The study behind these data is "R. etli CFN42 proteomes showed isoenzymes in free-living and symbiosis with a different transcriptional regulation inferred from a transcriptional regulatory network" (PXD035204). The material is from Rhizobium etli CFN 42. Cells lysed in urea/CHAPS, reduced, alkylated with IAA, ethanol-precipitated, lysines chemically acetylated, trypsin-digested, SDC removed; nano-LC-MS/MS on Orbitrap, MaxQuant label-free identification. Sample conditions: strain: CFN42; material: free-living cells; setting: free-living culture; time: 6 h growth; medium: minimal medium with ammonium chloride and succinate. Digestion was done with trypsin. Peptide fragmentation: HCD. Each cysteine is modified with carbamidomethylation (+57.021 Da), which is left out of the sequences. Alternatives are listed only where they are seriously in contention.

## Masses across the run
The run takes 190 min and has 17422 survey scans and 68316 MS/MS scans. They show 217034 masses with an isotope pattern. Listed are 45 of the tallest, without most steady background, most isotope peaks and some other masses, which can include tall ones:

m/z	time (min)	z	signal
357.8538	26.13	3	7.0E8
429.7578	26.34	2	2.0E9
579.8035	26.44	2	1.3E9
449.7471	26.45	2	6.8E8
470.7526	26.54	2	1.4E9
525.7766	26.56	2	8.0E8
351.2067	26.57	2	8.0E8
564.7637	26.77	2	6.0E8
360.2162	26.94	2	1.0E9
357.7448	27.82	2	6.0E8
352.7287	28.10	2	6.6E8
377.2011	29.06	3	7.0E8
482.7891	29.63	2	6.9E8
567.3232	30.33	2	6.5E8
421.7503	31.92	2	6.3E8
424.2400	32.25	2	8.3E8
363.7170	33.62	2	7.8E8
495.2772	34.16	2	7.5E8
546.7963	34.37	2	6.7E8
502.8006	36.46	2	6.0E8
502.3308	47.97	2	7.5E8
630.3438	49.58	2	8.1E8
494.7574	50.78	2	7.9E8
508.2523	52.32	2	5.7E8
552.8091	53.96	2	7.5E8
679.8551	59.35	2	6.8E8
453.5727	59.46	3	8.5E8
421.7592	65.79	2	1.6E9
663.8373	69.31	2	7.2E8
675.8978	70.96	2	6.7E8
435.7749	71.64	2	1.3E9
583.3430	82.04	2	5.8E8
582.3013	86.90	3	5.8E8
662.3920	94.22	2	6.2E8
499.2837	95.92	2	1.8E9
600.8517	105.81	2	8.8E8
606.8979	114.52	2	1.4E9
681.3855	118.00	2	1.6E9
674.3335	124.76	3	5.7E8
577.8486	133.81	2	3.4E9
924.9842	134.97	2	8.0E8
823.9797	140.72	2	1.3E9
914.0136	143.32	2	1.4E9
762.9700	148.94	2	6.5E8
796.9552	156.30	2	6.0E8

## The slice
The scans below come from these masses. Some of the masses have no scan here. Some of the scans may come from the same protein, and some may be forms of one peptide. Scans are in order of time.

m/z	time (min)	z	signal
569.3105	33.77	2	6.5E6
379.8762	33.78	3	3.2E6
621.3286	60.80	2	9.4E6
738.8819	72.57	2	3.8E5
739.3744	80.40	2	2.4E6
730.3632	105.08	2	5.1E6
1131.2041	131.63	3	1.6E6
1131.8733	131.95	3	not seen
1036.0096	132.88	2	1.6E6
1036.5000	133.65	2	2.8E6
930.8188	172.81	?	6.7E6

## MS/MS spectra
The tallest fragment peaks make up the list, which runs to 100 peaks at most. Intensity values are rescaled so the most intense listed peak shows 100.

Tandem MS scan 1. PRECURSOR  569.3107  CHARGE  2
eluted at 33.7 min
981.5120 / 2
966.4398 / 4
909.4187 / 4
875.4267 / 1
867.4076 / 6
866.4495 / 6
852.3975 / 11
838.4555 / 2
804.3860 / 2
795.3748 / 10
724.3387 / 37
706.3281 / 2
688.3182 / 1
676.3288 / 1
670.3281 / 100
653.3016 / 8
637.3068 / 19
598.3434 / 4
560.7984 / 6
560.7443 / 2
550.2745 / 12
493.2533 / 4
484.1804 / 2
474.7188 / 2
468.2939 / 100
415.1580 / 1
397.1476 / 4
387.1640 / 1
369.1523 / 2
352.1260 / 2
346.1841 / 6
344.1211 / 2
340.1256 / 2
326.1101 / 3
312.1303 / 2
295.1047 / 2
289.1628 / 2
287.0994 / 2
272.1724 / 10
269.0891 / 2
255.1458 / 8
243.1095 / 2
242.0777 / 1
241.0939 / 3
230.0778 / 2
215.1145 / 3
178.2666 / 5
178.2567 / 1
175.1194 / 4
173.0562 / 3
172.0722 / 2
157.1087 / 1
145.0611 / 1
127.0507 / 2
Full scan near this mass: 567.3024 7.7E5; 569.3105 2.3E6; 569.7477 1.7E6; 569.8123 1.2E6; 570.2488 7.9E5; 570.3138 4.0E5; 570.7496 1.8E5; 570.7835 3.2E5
Call: RGGVQGDPVPR (prob. 90%)
Protein: Lipoprotein protein (lppB, Q2K964)
Matched peaks: 175.1194 [y1 +R]; 272.1724 [y2 +P]; 468.2939 [y4 +PV]; 981.5120 [y10]; 670.3281 [b7]; 866.4495 [b9 +PV]; 157.1087 [y1-H2O]; 255.1458 [y2-NH3]; 653.3016 [b7-NH3]; 838.4555 [a9]; 560.7984 [precursor-NH3++]
Looks chimeric with: GDGGGASSGFGGGR [z=2] - 173.0562 [b2]; 230.0778 [b3]; 287.0994 [b4]; 289.1628 [y3]; 344.1211 [b5]; 346.1841 [y4]; 415.1580 [b6]; 493.2533 [y5]; 550.2745 [y6]; 637.3068 [y7]; 724.3387 [y8]; 795.3748 [y9]; 852.3975 [y10]; 909.4187 [y11]; 966.4398 [y12]

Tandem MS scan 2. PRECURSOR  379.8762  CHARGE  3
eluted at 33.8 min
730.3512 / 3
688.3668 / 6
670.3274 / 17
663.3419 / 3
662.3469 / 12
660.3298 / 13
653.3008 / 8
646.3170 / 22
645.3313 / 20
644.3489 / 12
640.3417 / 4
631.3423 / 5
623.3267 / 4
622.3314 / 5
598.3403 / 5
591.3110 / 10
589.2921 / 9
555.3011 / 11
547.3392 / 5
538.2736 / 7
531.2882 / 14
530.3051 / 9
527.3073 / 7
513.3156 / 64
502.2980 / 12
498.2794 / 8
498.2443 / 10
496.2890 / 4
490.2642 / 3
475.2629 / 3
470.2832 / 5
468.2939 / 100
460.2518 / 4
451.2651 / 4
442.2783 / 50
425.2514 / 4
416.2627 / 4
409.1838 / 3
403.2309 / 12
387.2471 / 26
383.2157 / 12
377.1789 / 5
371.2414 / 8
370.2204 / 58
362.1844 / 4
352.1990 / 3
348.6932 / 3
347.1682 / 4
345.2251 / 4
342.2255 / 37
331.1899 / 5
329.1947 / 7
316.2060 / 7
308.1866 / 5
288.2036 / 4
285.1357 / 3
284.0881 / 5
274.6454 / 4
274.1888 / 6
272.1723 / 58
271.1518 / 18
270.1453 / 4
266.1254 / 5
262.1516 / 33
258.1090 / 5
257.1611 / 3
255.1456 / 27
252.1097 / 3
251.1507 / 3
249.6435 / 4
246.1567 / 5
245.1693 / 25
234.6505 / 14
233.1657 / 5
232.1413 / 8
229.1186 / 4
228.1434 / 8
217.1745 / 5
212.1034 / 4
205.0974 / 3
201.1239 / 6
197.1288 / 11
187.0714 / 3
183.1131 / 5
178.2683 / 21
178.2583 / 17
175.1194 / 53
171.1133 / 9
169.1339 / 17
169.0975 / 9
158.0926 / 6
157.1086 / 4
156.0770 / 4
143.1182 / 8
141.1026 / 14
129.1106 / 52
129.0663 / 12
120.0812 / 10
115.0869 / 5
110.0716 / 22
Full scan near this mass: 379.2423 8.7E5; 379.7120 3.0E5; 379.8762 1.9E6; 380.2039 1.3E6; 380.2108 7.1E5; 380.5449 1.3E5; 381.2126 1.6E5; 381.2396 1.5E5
Same neutral mass as scan 1, at another charge and at about the same time. Shared peaks include that scan's b7, y1, y2 and y4.
Call: RGGVQGDPVPR (prob. 99%)
Protein: Lipoprotein protein (lppB, Q2K964)
Matched peaks: 175.1194 [y1 +R]; 272.1723 [y2 +P]; 371.2414 [y3 +V]; 468.2939 [y4 +P]; 234.6505 [y4++]; 640.3417 [y6 +GD]; 271.1518 [b3 +RGG]; 370.2204 [b4 +V]; 498.2794 [b5 +Q]; 249.6435 [b5++]; 555.3011 [b6 +G]; 670.3274 [b7 +D]; 157.1086 [y1-H2O]; 158.0926 [y1-NH3]; 255.1456 [y2-NH3]; 451.2651 [y4-NH3]; 622.3314 [y6-H2O]; 538.2736 [b6-NH3]; 653.3008 [b7-NH3]; 342.2255 [a4]; 470.2832 [a5]; 527.3073 [a6]

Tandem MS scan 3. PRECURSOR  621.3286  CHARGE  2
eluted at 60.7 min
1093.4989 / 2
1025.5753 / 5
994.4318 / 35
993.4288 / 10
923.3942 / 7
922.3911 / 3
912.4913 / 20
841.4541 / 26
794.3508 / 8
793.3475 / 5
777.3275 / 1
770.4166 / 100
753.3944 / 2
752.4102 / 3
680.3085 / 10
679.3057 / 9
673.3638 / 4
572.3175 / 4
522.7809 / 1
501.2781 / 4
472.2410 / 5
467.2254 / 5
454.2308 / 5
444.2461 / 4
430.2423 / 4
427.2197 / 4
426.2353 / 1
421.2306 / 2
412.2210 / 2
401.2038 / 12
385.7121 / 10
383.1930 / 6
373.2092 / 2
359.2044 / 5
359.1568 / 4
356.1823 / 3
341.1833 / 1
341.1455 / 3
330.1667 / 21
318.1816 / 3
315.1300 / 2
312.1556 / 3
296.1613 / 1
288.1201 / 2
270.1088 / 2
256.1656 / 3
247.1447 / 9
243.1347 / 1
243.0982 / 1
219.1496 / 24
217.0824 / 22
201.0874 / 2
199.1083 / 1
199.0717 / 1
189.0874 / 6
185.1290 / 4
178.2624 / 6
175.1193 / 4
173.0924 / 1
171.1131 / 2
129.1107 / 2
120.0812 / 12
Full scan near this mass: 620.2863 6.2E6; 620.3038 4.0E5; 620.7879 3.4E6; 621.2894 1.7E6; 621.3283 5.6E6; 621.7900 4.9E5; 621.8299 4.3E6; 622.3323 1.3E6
Call: SELAAPTAAAPSR (prob. 99%)
Protein: Lipoprotein protein (lppB, Q2K964)
Matched peaks: 175.1193 [y1 +R]; 359.2044 [y3 +PS]; 430.2423 [y4 +A]; 501.2781 [y5 +A]; 572.3175 [y6 +A]; 673.3638 [y7 +T]; 770.4166 [y8 +P]; 385.7121 [y8++]; 841.4541 [y9 +A]; 421.2306 [y9++]; 912.4913 [y10 +A]; 1025.5753 [y11 +L]; 217.0824 [b2 +SE]; 330.1667 [b3 +L]; 401.2038 [b4 +A]; 472.2410 [b5 +A]; 752.4102 [y8-H2O]; 753.3944 [y8-NH3]; 412.2210 [y9-H2O++]; 199.0717 [b2-H2O]; 312.1556 [b3-H2O]; 383.1930 [b4-H2O]; 454.2308 [b5-H2O]; 189.0874 [a2]; 373.2092 [a4]; 444.2461 [a5]; 171.1131 [internal-PT-CO]; 173.0924 [internal-TA]; 185.1290 [internal-LA]; 199.1083 [internal-PT]; 243.1347 [internal-EL]; 256.1656 [internal-LAA]; 341.1833 [internal-AAPT]
Looks chimeric with: FVAENPDYER [z=2] - 247.1447 [b2]; 318.1816 [b3]; 467.2254 [y3]; 679.3057 [y5]; 793.3475 [y6]; 922.3911 [y7]; 993.4288 [y8]

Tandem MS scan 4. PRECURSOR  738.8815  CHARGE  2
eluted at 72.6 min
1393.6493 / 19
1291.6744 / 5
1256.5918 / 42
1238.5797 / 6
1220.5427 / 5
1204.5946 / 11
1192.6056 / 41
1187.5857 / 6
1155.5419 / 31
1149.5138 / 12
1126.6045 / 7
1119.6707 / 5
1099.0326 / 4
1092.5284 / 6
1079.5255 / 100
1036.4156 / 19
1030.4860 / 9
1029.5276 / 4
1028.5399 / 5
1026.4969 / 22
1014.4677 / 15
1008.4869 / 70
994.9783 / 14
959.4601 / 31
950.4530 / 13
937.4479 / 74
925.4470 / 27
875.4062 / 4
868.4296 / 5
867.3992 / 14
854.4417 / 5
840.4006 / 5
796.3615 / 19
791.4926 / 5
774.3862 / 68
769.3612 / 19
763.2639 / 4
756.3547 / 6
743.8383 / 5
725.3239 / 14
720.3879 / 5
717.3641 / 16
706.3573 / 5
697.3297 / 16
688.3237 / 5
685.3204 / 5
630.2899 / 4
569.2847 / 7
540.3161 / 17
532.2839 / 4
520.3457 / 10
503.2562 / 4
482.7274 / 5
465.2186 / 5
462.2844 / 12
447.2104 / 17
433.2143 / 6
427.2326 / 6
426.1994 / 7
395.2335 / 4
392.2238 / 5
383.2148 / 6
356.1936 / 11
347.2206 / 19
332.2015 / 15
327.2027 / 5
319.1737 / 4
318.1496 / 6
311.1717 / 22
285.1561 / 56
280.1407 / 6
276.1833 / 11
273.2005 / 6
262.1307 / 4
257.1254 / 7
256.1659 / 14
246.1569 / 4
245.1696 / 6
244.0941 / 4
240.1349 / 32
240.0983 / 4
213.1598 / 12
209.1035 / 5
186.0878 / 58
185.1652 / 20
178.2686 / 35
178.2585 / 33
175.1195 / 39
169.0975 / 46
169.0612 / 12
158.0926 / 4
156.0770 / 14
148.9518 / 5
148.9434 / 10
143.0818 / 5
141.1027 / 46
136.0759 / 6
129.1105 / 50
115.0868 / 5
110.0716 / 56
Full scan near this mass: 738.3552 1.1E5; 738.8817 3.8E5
Call: GQVIAAYGANVNGSR (prob. 99%)
Protein: Lipoprotein protein (lppB, Q2K964)
Matched peaks: 175.1195 [y1 +R]; 319.1737 [y3 +GS]; 433.2143 [y4 +N]; 532.2839 [y5 +V]; 717.3641 [y7 +AN]; 774.3862 [y8 +G]; 937.4479 [y9 +Y]; 1008.4869 [y10 +A]; 1079.5255 [y11 +A]; 1192.6056 [y12 +I]; 1291.6744 [y13 +V]; 186.0878 [b2 +GQ]; 285.1561 [b3 +V]; 540.3161 [b6 +IAA]; 169.0612 [b2-NH3]; 158.0926 [a2]; 256.1659 [internal-IAA]; 136.0759 [Imm-Y]

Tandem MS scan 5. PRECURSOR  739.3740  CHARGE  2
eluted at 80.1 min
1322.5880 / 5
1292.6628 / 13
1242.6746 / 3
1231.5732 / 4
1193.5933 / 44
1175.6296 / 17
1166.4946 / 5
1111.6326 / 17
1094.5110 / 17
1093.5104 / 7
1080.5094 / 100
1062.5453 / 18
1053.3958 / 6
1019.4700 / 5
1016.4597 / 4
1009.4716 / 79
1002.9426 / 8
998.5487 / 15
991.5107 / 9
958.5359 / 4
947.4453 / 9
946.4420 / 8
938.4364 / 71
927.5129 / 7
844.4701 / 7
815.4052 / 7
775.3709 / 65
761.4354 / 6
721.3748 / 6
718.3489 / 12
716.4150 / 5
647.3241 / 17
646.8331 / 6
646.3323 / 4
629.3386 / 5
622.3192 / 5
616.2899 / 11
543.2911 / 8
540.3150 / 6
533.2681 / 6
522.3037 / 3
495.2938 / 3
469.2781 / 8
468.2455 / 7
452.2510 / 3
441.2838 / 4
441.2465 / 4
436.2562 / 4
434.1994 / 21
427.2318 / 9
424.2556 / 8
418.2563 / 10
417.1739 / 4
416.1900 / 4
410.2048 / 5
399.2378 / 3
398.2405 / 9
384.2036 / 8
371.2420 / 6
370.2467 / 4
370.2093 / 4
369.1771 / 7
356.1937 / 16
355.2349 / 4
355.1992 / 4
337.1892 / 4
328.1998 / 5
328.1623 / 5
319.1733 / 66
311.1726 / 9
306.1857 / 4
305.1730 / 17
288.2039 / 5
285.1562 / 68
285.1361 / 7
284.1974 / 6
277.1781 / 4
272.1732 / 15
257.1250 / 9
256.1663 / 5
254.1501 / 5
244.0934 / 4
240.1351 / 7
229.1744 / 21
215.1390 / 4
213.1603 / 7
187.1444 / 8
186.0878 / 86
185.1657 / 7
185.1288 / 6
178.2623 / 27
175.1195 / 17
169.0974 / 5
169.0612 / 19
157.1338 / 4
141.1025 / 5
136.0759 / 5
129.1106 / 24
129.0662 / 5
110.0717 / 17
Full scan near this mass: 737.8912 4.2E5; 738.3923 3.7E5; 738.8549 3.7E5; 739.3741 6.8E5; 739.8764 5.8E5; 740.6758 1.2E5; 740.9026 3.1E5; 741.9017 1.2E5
Relative to scan 4, this peptide measures about 0.99 Da heavier. The peaks in common include that scan's b2, b3, b6, y1 and y3. Shifted by that mass: scan 4's y4 to 434.1994, y5 to 533.2681, y7 to 718.3489, y8 to 775.3709, y9 to 938.4364.
Call: GQVIAAYGANVN[+0.9840]GSR (prob. 99%)
Protein: Lipoprotein protein (lppB, Q2K964)
Matched peaks: 175.1195 [y1 +R]; 319.1733 [y3 +GS]; 434.1994 [y4 +N[+0.9840]]; 533.2681 [y5 +V]; 718.3489 [y7 +AN]; 775.3709 [y8 +G]; 938.4364 [y9 +Y]; 1009.4716 [y10 +A]; 1080.5094 [y11 +A]; 1193.5933 [y12 +I]; 1292.6628 [y13 +V]; 646.8331 [y13++]; 186.0878 [b2 +GQ]; 285.1562 [b3 +V]; 398.2405 [b4 +I]; 469.2781 [b5 +A]; 540.3150 [b6 +A]; 416.1900 [y4-H2O]; 417.1739 [y4-NH3]; 169.0612 [b2-NH3]; 452.2510 [b5-NH3]; 522.3037 [b6-H2O]; 370.2467 [a4]; 441.2838 [a5]; 129.0662 [internal-GA]; 157.1338 [internal-IA-CO]; 185.1288 [internal-IA]; 185.1657 [internal-VI-CO]; 213.1603 [internal-VI]; 256.1663 [internal-IAA]; 284.1974 [internal-VIA]; 355.2349 [internal-VIAA]; 136.0759 [Imm-Y]

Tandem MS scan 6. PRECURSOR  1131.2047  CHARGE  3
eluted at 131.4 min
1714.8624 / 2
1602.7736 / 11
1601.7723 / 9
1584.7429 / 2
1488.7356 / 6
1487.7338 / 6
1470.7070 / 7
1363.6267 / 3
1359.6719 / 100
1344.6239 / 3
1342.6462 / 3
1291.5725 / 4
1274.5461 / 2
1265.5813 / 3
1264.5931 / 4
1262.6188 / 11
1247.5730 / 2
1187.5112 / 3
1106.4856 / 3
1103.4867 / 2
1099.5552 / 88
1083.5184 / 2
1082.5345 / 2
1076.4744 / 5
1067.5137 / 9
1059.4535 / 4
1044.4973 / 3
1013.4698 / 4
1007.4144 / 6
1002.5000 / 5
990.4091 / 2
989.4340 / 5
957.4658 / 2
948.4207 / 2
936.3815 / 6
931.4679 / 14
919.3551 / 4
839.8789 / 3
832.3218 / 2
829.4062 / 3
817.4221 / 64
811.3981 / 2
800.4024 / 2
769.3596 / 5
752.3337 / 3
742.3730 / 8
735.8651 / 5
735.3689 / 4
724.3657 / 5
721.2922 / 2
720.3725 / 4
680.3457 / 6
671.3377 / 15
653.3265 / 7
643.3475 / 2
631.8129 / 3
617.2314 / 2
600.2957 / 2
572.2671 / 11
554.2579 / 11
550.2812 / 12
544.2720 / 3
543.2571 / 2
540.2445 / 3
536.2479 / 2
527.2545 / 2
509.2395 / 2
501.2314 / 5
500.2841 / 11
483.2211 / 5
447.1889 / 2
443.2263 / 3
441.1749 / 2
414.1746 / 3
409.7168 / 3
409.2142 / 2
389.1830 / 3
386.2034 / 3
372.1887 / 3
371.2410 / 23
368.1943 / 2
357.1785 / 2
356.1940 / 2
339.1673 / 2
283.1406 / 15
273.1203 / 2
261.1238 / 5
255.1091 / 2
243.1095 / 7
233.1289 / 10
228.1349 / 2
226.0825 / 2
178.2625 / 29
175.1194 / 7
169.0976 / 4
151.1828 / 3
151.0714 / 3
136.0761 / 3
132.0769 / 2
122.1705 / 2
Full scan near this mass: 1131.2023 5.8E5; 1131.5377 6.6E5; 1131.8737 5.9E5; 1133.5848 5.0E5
Call: ADLGGSAVASQSGYGGNNALNQPYPANPGYEPVR (prob. 99%)
Protein: Lipoprotein protein (lppB, Q2K964)
Matched peaks: 175.1194 [y1 +R]; 371.2410 [y3 +PV]; 500.2841 [y4 +E]; 720.3725 [y6 +GY]; 817.4221 [y7 +P]; 409.2142 [y7++]; 931.4679 [y8 +N]; 1002.5000 [y9 +A]; 1099.5552 [y10 +P]; 550.2812 [y10++]; 1262.6188 [y11 +Y]; 631.8129 [y11++]; 1359.6719 [y12 +P]; 680.3457 [y12++]; 1487.7338 [y13 +Q]; 1601.7723 [y14 +N]; 1714.8624 [y15 +L]; 357.1785 [b4]; 501.2314 [b6 +GS]; 572.2671 [b7 +A]; 671.3377 [b8 +V]; 742.3730 [b9 +A]; 829.4062 [b10 +S]; 957.4658 [b11 +Q]; 1044.4973 [b12 +S]; 1264.5931 [b14 +GY]; 800.4024 [y7-NH3]; 1082.5345 [y10-NH3]; 1342.6462 [y12-NH3]; 1470.7070 [y13-NH3]; 735.3689 [y13-H2O++]; 1584.7429 [y14-NH3]; 339.1673 [b4-H2O]; 483.2211 [b6-H2O]; 554.2579 [b7-H2O]; 653.3265 [b8-H2O]; 724.3657 [b9-H2O]; 811.3981 [b10-H2O]; 1083.5184 [b13-H2O]; 544.2720 [a7]; 169.0976 [internal-PA]; 228.1349 [internal-LN]; 233.1289 [internal-PY-CO]; 243.1095 [internal-NQ]; 255.1091 [internal-QSG-H2O]; 261.1238 [internal-PY]; 273.1203 [internal-QSG]; 283.1406 [internal-PAN]; 356.1940 [internal-LNQ]; 386.2034 [internal-VASQ]; 389.1830 [internal-QPY]; 447.1889 [internal-PGYE]; 543.2571 [internal-PYPAN]; 136.0761 [Imm-Y]; 735.8651 [y13-H2O++ isotope]; 1488.7356 [y13 isotope]; 1602.7736 [y14 isotope]

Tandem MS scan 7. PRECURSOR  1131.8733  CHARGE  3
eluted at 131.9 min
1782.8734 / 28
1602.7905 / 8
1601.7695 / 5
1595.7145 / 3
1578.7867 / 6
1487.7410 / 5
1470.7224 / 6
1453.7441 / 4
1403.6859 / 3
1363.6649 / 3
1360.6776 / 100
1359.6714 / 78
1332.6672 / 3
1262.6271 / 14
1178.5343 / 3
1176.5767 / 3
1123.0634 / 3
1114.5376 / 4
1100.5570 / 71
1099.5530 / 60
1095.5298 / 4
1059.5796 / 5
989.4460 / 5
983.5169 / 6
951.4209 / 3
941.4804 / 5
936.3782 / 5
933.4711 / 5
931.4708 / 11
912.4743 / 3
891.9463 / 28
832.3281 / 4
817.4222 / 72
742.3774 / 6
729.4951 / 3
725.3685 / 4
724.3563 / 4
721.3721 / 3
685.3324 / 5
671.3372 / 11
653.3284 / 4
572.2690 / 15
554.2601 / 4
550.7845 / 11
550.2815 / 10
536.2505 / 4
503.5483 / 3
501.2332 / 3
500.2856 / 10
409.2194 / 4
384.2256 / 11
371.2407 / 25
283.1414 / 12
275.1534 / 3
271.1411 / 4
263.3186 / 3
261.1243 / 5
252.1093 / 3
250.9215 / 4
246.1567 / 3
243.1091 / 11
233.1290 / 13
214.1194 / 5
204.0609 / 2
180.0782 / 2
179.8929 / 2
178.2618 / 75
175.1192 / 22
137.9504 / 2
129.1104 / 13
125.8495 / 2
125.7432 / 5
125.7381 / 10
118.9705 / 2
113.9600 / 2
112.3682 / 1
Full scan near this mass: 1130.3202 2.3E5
Call: ADLGGSAVASQSGYGGNNALNQPYPANPGYEPVR with an M+2 precursor (prob. 90%)
Protein: Lipoprotein protein (lppB, Q2K964)
Matched peaks: 175.1192 [y1 +R]; 371.2407 [y3 +PV]; 500.2856 [y4 +E]; 817.4222 [y7 +PGY]; 409.2194 [y7++]; 931.4708 [y8 +N]; 1099.5530 [y10 +PA]; 550.2815 [y10++]; 1262.6271 [y11 +Y]; 1359.6714 [y12 +P]; 1487.7410 [y13 +Q]; 1601.7695 [y14 +N]; 501.2332 [b6]; 572.2690 [b7 +A]; 671.3372 [b8 +V]; 742.3774 [b9 +A]; 1470.7224 [y13-NH3]; 941.4804 [y17-H2O++]; 554.2601 [b7-H2O]; 653.3284 [b8-H2O]; 724.3563 [b9-H2O]; 233.1290 [internal-PY-CO]; 243.1091 [internal-NQ]; 261.1243 [internal-PY]; 283.1414 [internal-PAN]; 550.7845 [y10++ isotope]; 1100.5570 [y10 isotope]; 1360.6776 [y12 isotope]

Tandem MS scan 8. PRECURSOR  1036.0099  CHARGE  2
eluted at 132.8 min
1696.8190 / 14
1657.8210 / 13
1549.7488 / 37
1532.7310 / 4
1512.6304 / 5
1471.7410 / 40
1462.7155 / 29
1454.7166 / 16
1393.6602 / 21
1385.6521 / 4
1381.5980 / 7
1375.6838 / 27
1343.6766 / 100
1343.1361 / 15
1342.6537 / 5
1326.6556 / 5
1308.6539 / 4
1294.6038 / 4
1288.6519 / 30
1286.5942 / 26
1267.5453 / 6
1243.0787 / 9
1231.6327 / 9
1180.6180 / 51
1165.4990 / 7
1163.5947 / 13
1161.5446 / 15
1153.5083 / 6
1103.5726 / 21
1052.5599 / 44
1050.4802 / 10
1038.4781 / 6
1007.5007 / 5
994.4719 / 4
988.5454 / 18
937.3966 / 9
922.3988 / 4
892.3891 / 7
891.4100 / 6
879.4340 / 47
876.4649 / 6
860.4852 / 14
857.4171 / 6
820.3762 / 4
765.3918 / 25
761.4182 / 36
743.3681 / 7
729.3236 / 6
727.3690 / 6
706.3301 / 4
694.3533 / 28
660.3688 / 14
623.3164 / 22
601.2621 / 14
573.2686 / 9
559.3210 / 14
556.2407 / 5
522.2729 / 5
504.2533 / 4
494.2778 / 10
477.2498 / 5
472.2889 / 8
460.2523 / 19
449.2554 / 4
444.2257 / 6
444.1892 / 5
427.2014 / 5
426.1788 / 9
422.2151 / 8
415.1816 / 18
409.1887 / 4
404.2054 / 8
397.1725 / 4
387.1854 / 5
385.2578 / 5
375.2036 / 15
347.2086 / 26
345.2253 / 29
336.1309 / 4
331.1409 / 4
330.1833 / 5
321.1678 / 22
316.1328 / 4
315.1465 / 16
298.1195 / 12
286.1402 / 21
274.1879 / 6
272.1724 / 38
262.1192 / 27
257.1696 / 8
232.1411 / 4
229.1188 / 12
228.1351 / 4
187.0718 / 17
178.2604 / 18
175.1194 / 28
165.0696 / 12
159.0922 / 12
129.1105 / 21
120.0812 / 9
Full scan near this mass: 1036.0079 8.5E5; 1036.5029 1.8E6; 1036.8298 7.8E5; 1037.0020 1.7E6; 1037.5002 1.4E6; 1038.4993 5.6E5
Call: FGGLFSSSGQDQVTTSSIPR (prob. 99%)
Protein: Lipoprotein protein (lppB, Q2K964)
Matched peaks: 175.1194 [y1 +R]; 272.1724 [y2 +P]; 385.2578 [y3 +I]; 472.2889 [y4 +S]; 559.3210 [y5 +S]; 660.3688 [y6 +T]; 761.4182 [y7 +T]; 860.4852 [y8 +V]; 988.5454 [y9 +Q]; 1103.5726 [y10 +D]; 1231.6327 [y11 +Q]; 1288.6519 [y12 +G]; 1375.6838 [y13 +S]; 1462.7155 [y14 +S]; 1549.7488 [y15 +S]; 1696.8190 [y16 +F]; 262.1192 [b3 +FGG]; 375.2036 [b4 +L]; 522.2729 [b5 +F]; 1532.7310 [y15-NH3]; 347.2086 [a4]; 494.2778 [a5]; 228.1351 [internal-GGL]; 120.0812 [Imm-F]

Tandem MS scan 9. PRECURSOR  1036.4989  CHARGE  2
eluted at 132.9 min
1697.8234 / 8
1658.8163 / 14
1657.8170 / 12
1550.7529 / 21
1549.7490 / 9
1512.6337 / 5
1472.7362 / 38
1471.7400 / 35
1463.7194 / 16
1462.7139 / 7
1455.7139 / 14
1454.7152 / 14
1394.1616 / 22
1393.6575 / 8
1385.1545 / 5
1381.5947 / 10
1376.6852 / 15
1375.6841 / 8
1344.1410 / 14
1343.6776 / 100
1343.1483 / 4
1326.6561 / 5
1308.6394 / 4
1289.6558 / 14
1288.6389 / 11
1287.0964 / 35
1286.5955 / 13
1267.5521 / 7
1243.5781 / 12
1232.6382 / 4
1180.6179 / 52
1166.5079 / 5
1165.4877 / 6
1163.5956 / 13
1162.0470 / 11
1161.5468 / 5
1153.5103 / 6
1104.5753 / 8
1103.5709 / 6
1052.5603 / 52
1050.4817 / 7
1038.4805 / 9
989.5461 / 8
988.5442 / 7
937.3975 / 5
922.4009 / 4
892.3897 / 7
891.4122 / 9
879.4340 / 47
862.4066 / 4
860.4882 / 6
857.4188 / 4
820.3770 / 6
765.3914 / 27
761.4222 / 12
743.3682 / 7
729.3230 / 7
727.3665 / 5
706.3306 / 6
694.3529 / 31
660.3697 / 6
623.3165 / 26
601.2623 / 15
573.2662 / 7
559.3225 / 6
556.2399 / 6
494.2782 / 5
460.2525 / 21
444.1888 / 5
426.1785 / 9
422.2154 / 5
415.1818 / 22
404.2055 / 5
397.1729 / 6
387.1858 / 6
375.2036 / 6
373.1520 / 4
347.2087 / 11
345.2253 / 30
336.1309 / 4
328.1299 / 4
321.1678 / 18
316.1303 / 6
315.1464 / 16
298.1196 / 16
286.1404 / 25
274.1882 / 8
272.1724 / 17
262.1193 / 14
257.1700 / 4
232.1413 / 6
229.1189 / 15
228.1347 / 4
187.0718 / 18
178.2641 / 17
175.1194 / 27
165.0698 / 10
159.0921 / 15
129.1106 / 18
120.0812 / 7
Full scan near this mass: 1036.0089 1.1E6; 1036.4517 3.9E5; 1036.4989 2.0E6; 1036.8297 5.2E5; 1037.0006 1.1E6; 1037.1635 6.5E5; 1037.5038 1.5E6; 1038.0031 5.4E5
Against scan 8, the neutral mass is about 0.98 Da heavier. The peaks in common include scan 8's y1, y2, y5, y6, y7, y8, y9 and y10. Shifted by that mass: scan 8's y12 to 1289.6558, y13 to 1376.6852, y14 to 1463.7194, y15 to 1550.7529, y16 to 1697.8234.
Call: FGGLFSSSGQ[+0.9840]DQVTTSSIPR (prob. 80%) / FGGLFSSSGQDQ[+0.9840]VTTSSIPR (prob. 5%)
Protein: Lipoprotein protein (lppB, Q2K964)
Matched peaks (best match): 175.1194 [y1 +R]; 272.1724 [y2 +P]; 559.3225 [y5 +SSI]; 660.3697 [y6 +T]; 761.4222 [y7 +T]; 860.4882 [y8 +V]; 988.5442 [y9 +Q]; 1103.5709 [y10 +D]; 1289.6558 [y12 +GQ[+0.9840]]; 1376.6852 [y13 +S]; 1463.7194 [y14 +S]; 1550.7529 [y15 +S]; 1697.8234 [y16 +F]; 262.1193 [b3 +FGG]; 375.2036 [b4 +L]; 347.2087 [a4]; 120.0812 [Imm-F]; 989.5461 [y9 isotope]; 1104.5753 [y10 isotope]

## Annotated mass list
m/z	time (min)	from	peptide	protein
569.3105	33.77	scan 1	RGGVQGDPVPR	lppB
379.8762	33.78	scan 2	RGGVQGDPVPR	lppB
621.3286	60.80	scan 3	SELAAPTAAAPSR	lppB
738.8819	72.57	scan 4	GQVIAAYGANVNGSR	lppB
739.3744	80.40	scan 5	GQVIAAYGANVN[+0.9840]GSR	lppB
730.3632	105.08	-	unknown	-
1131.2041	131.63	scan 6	ADLGGSAVASQSGYGGNNALNQPYPANPGYEPVR	lppB
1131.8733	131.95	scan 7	ADLGGSAVASQSGYGGNNALNQPYPANPGYEPVR with an M+2 precursor	lppB
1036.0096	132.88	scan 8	FGGLFSSSGQDQVTTSSIPR	lppB
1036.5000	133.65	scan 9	FGGLFSSSGQ[+0.9840]DQVTTSSIPR (site uncertain)	lppB
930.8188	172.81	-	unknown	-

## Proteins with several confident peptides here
- Scans 1, 2, 3, 4, 5, 6, 7, 8 and 9: 5 peptides of Lipoprotein protein (lppB, Q2K964). These scans cover residues 36-100, 116-128 and 415-429 of its 529 residues.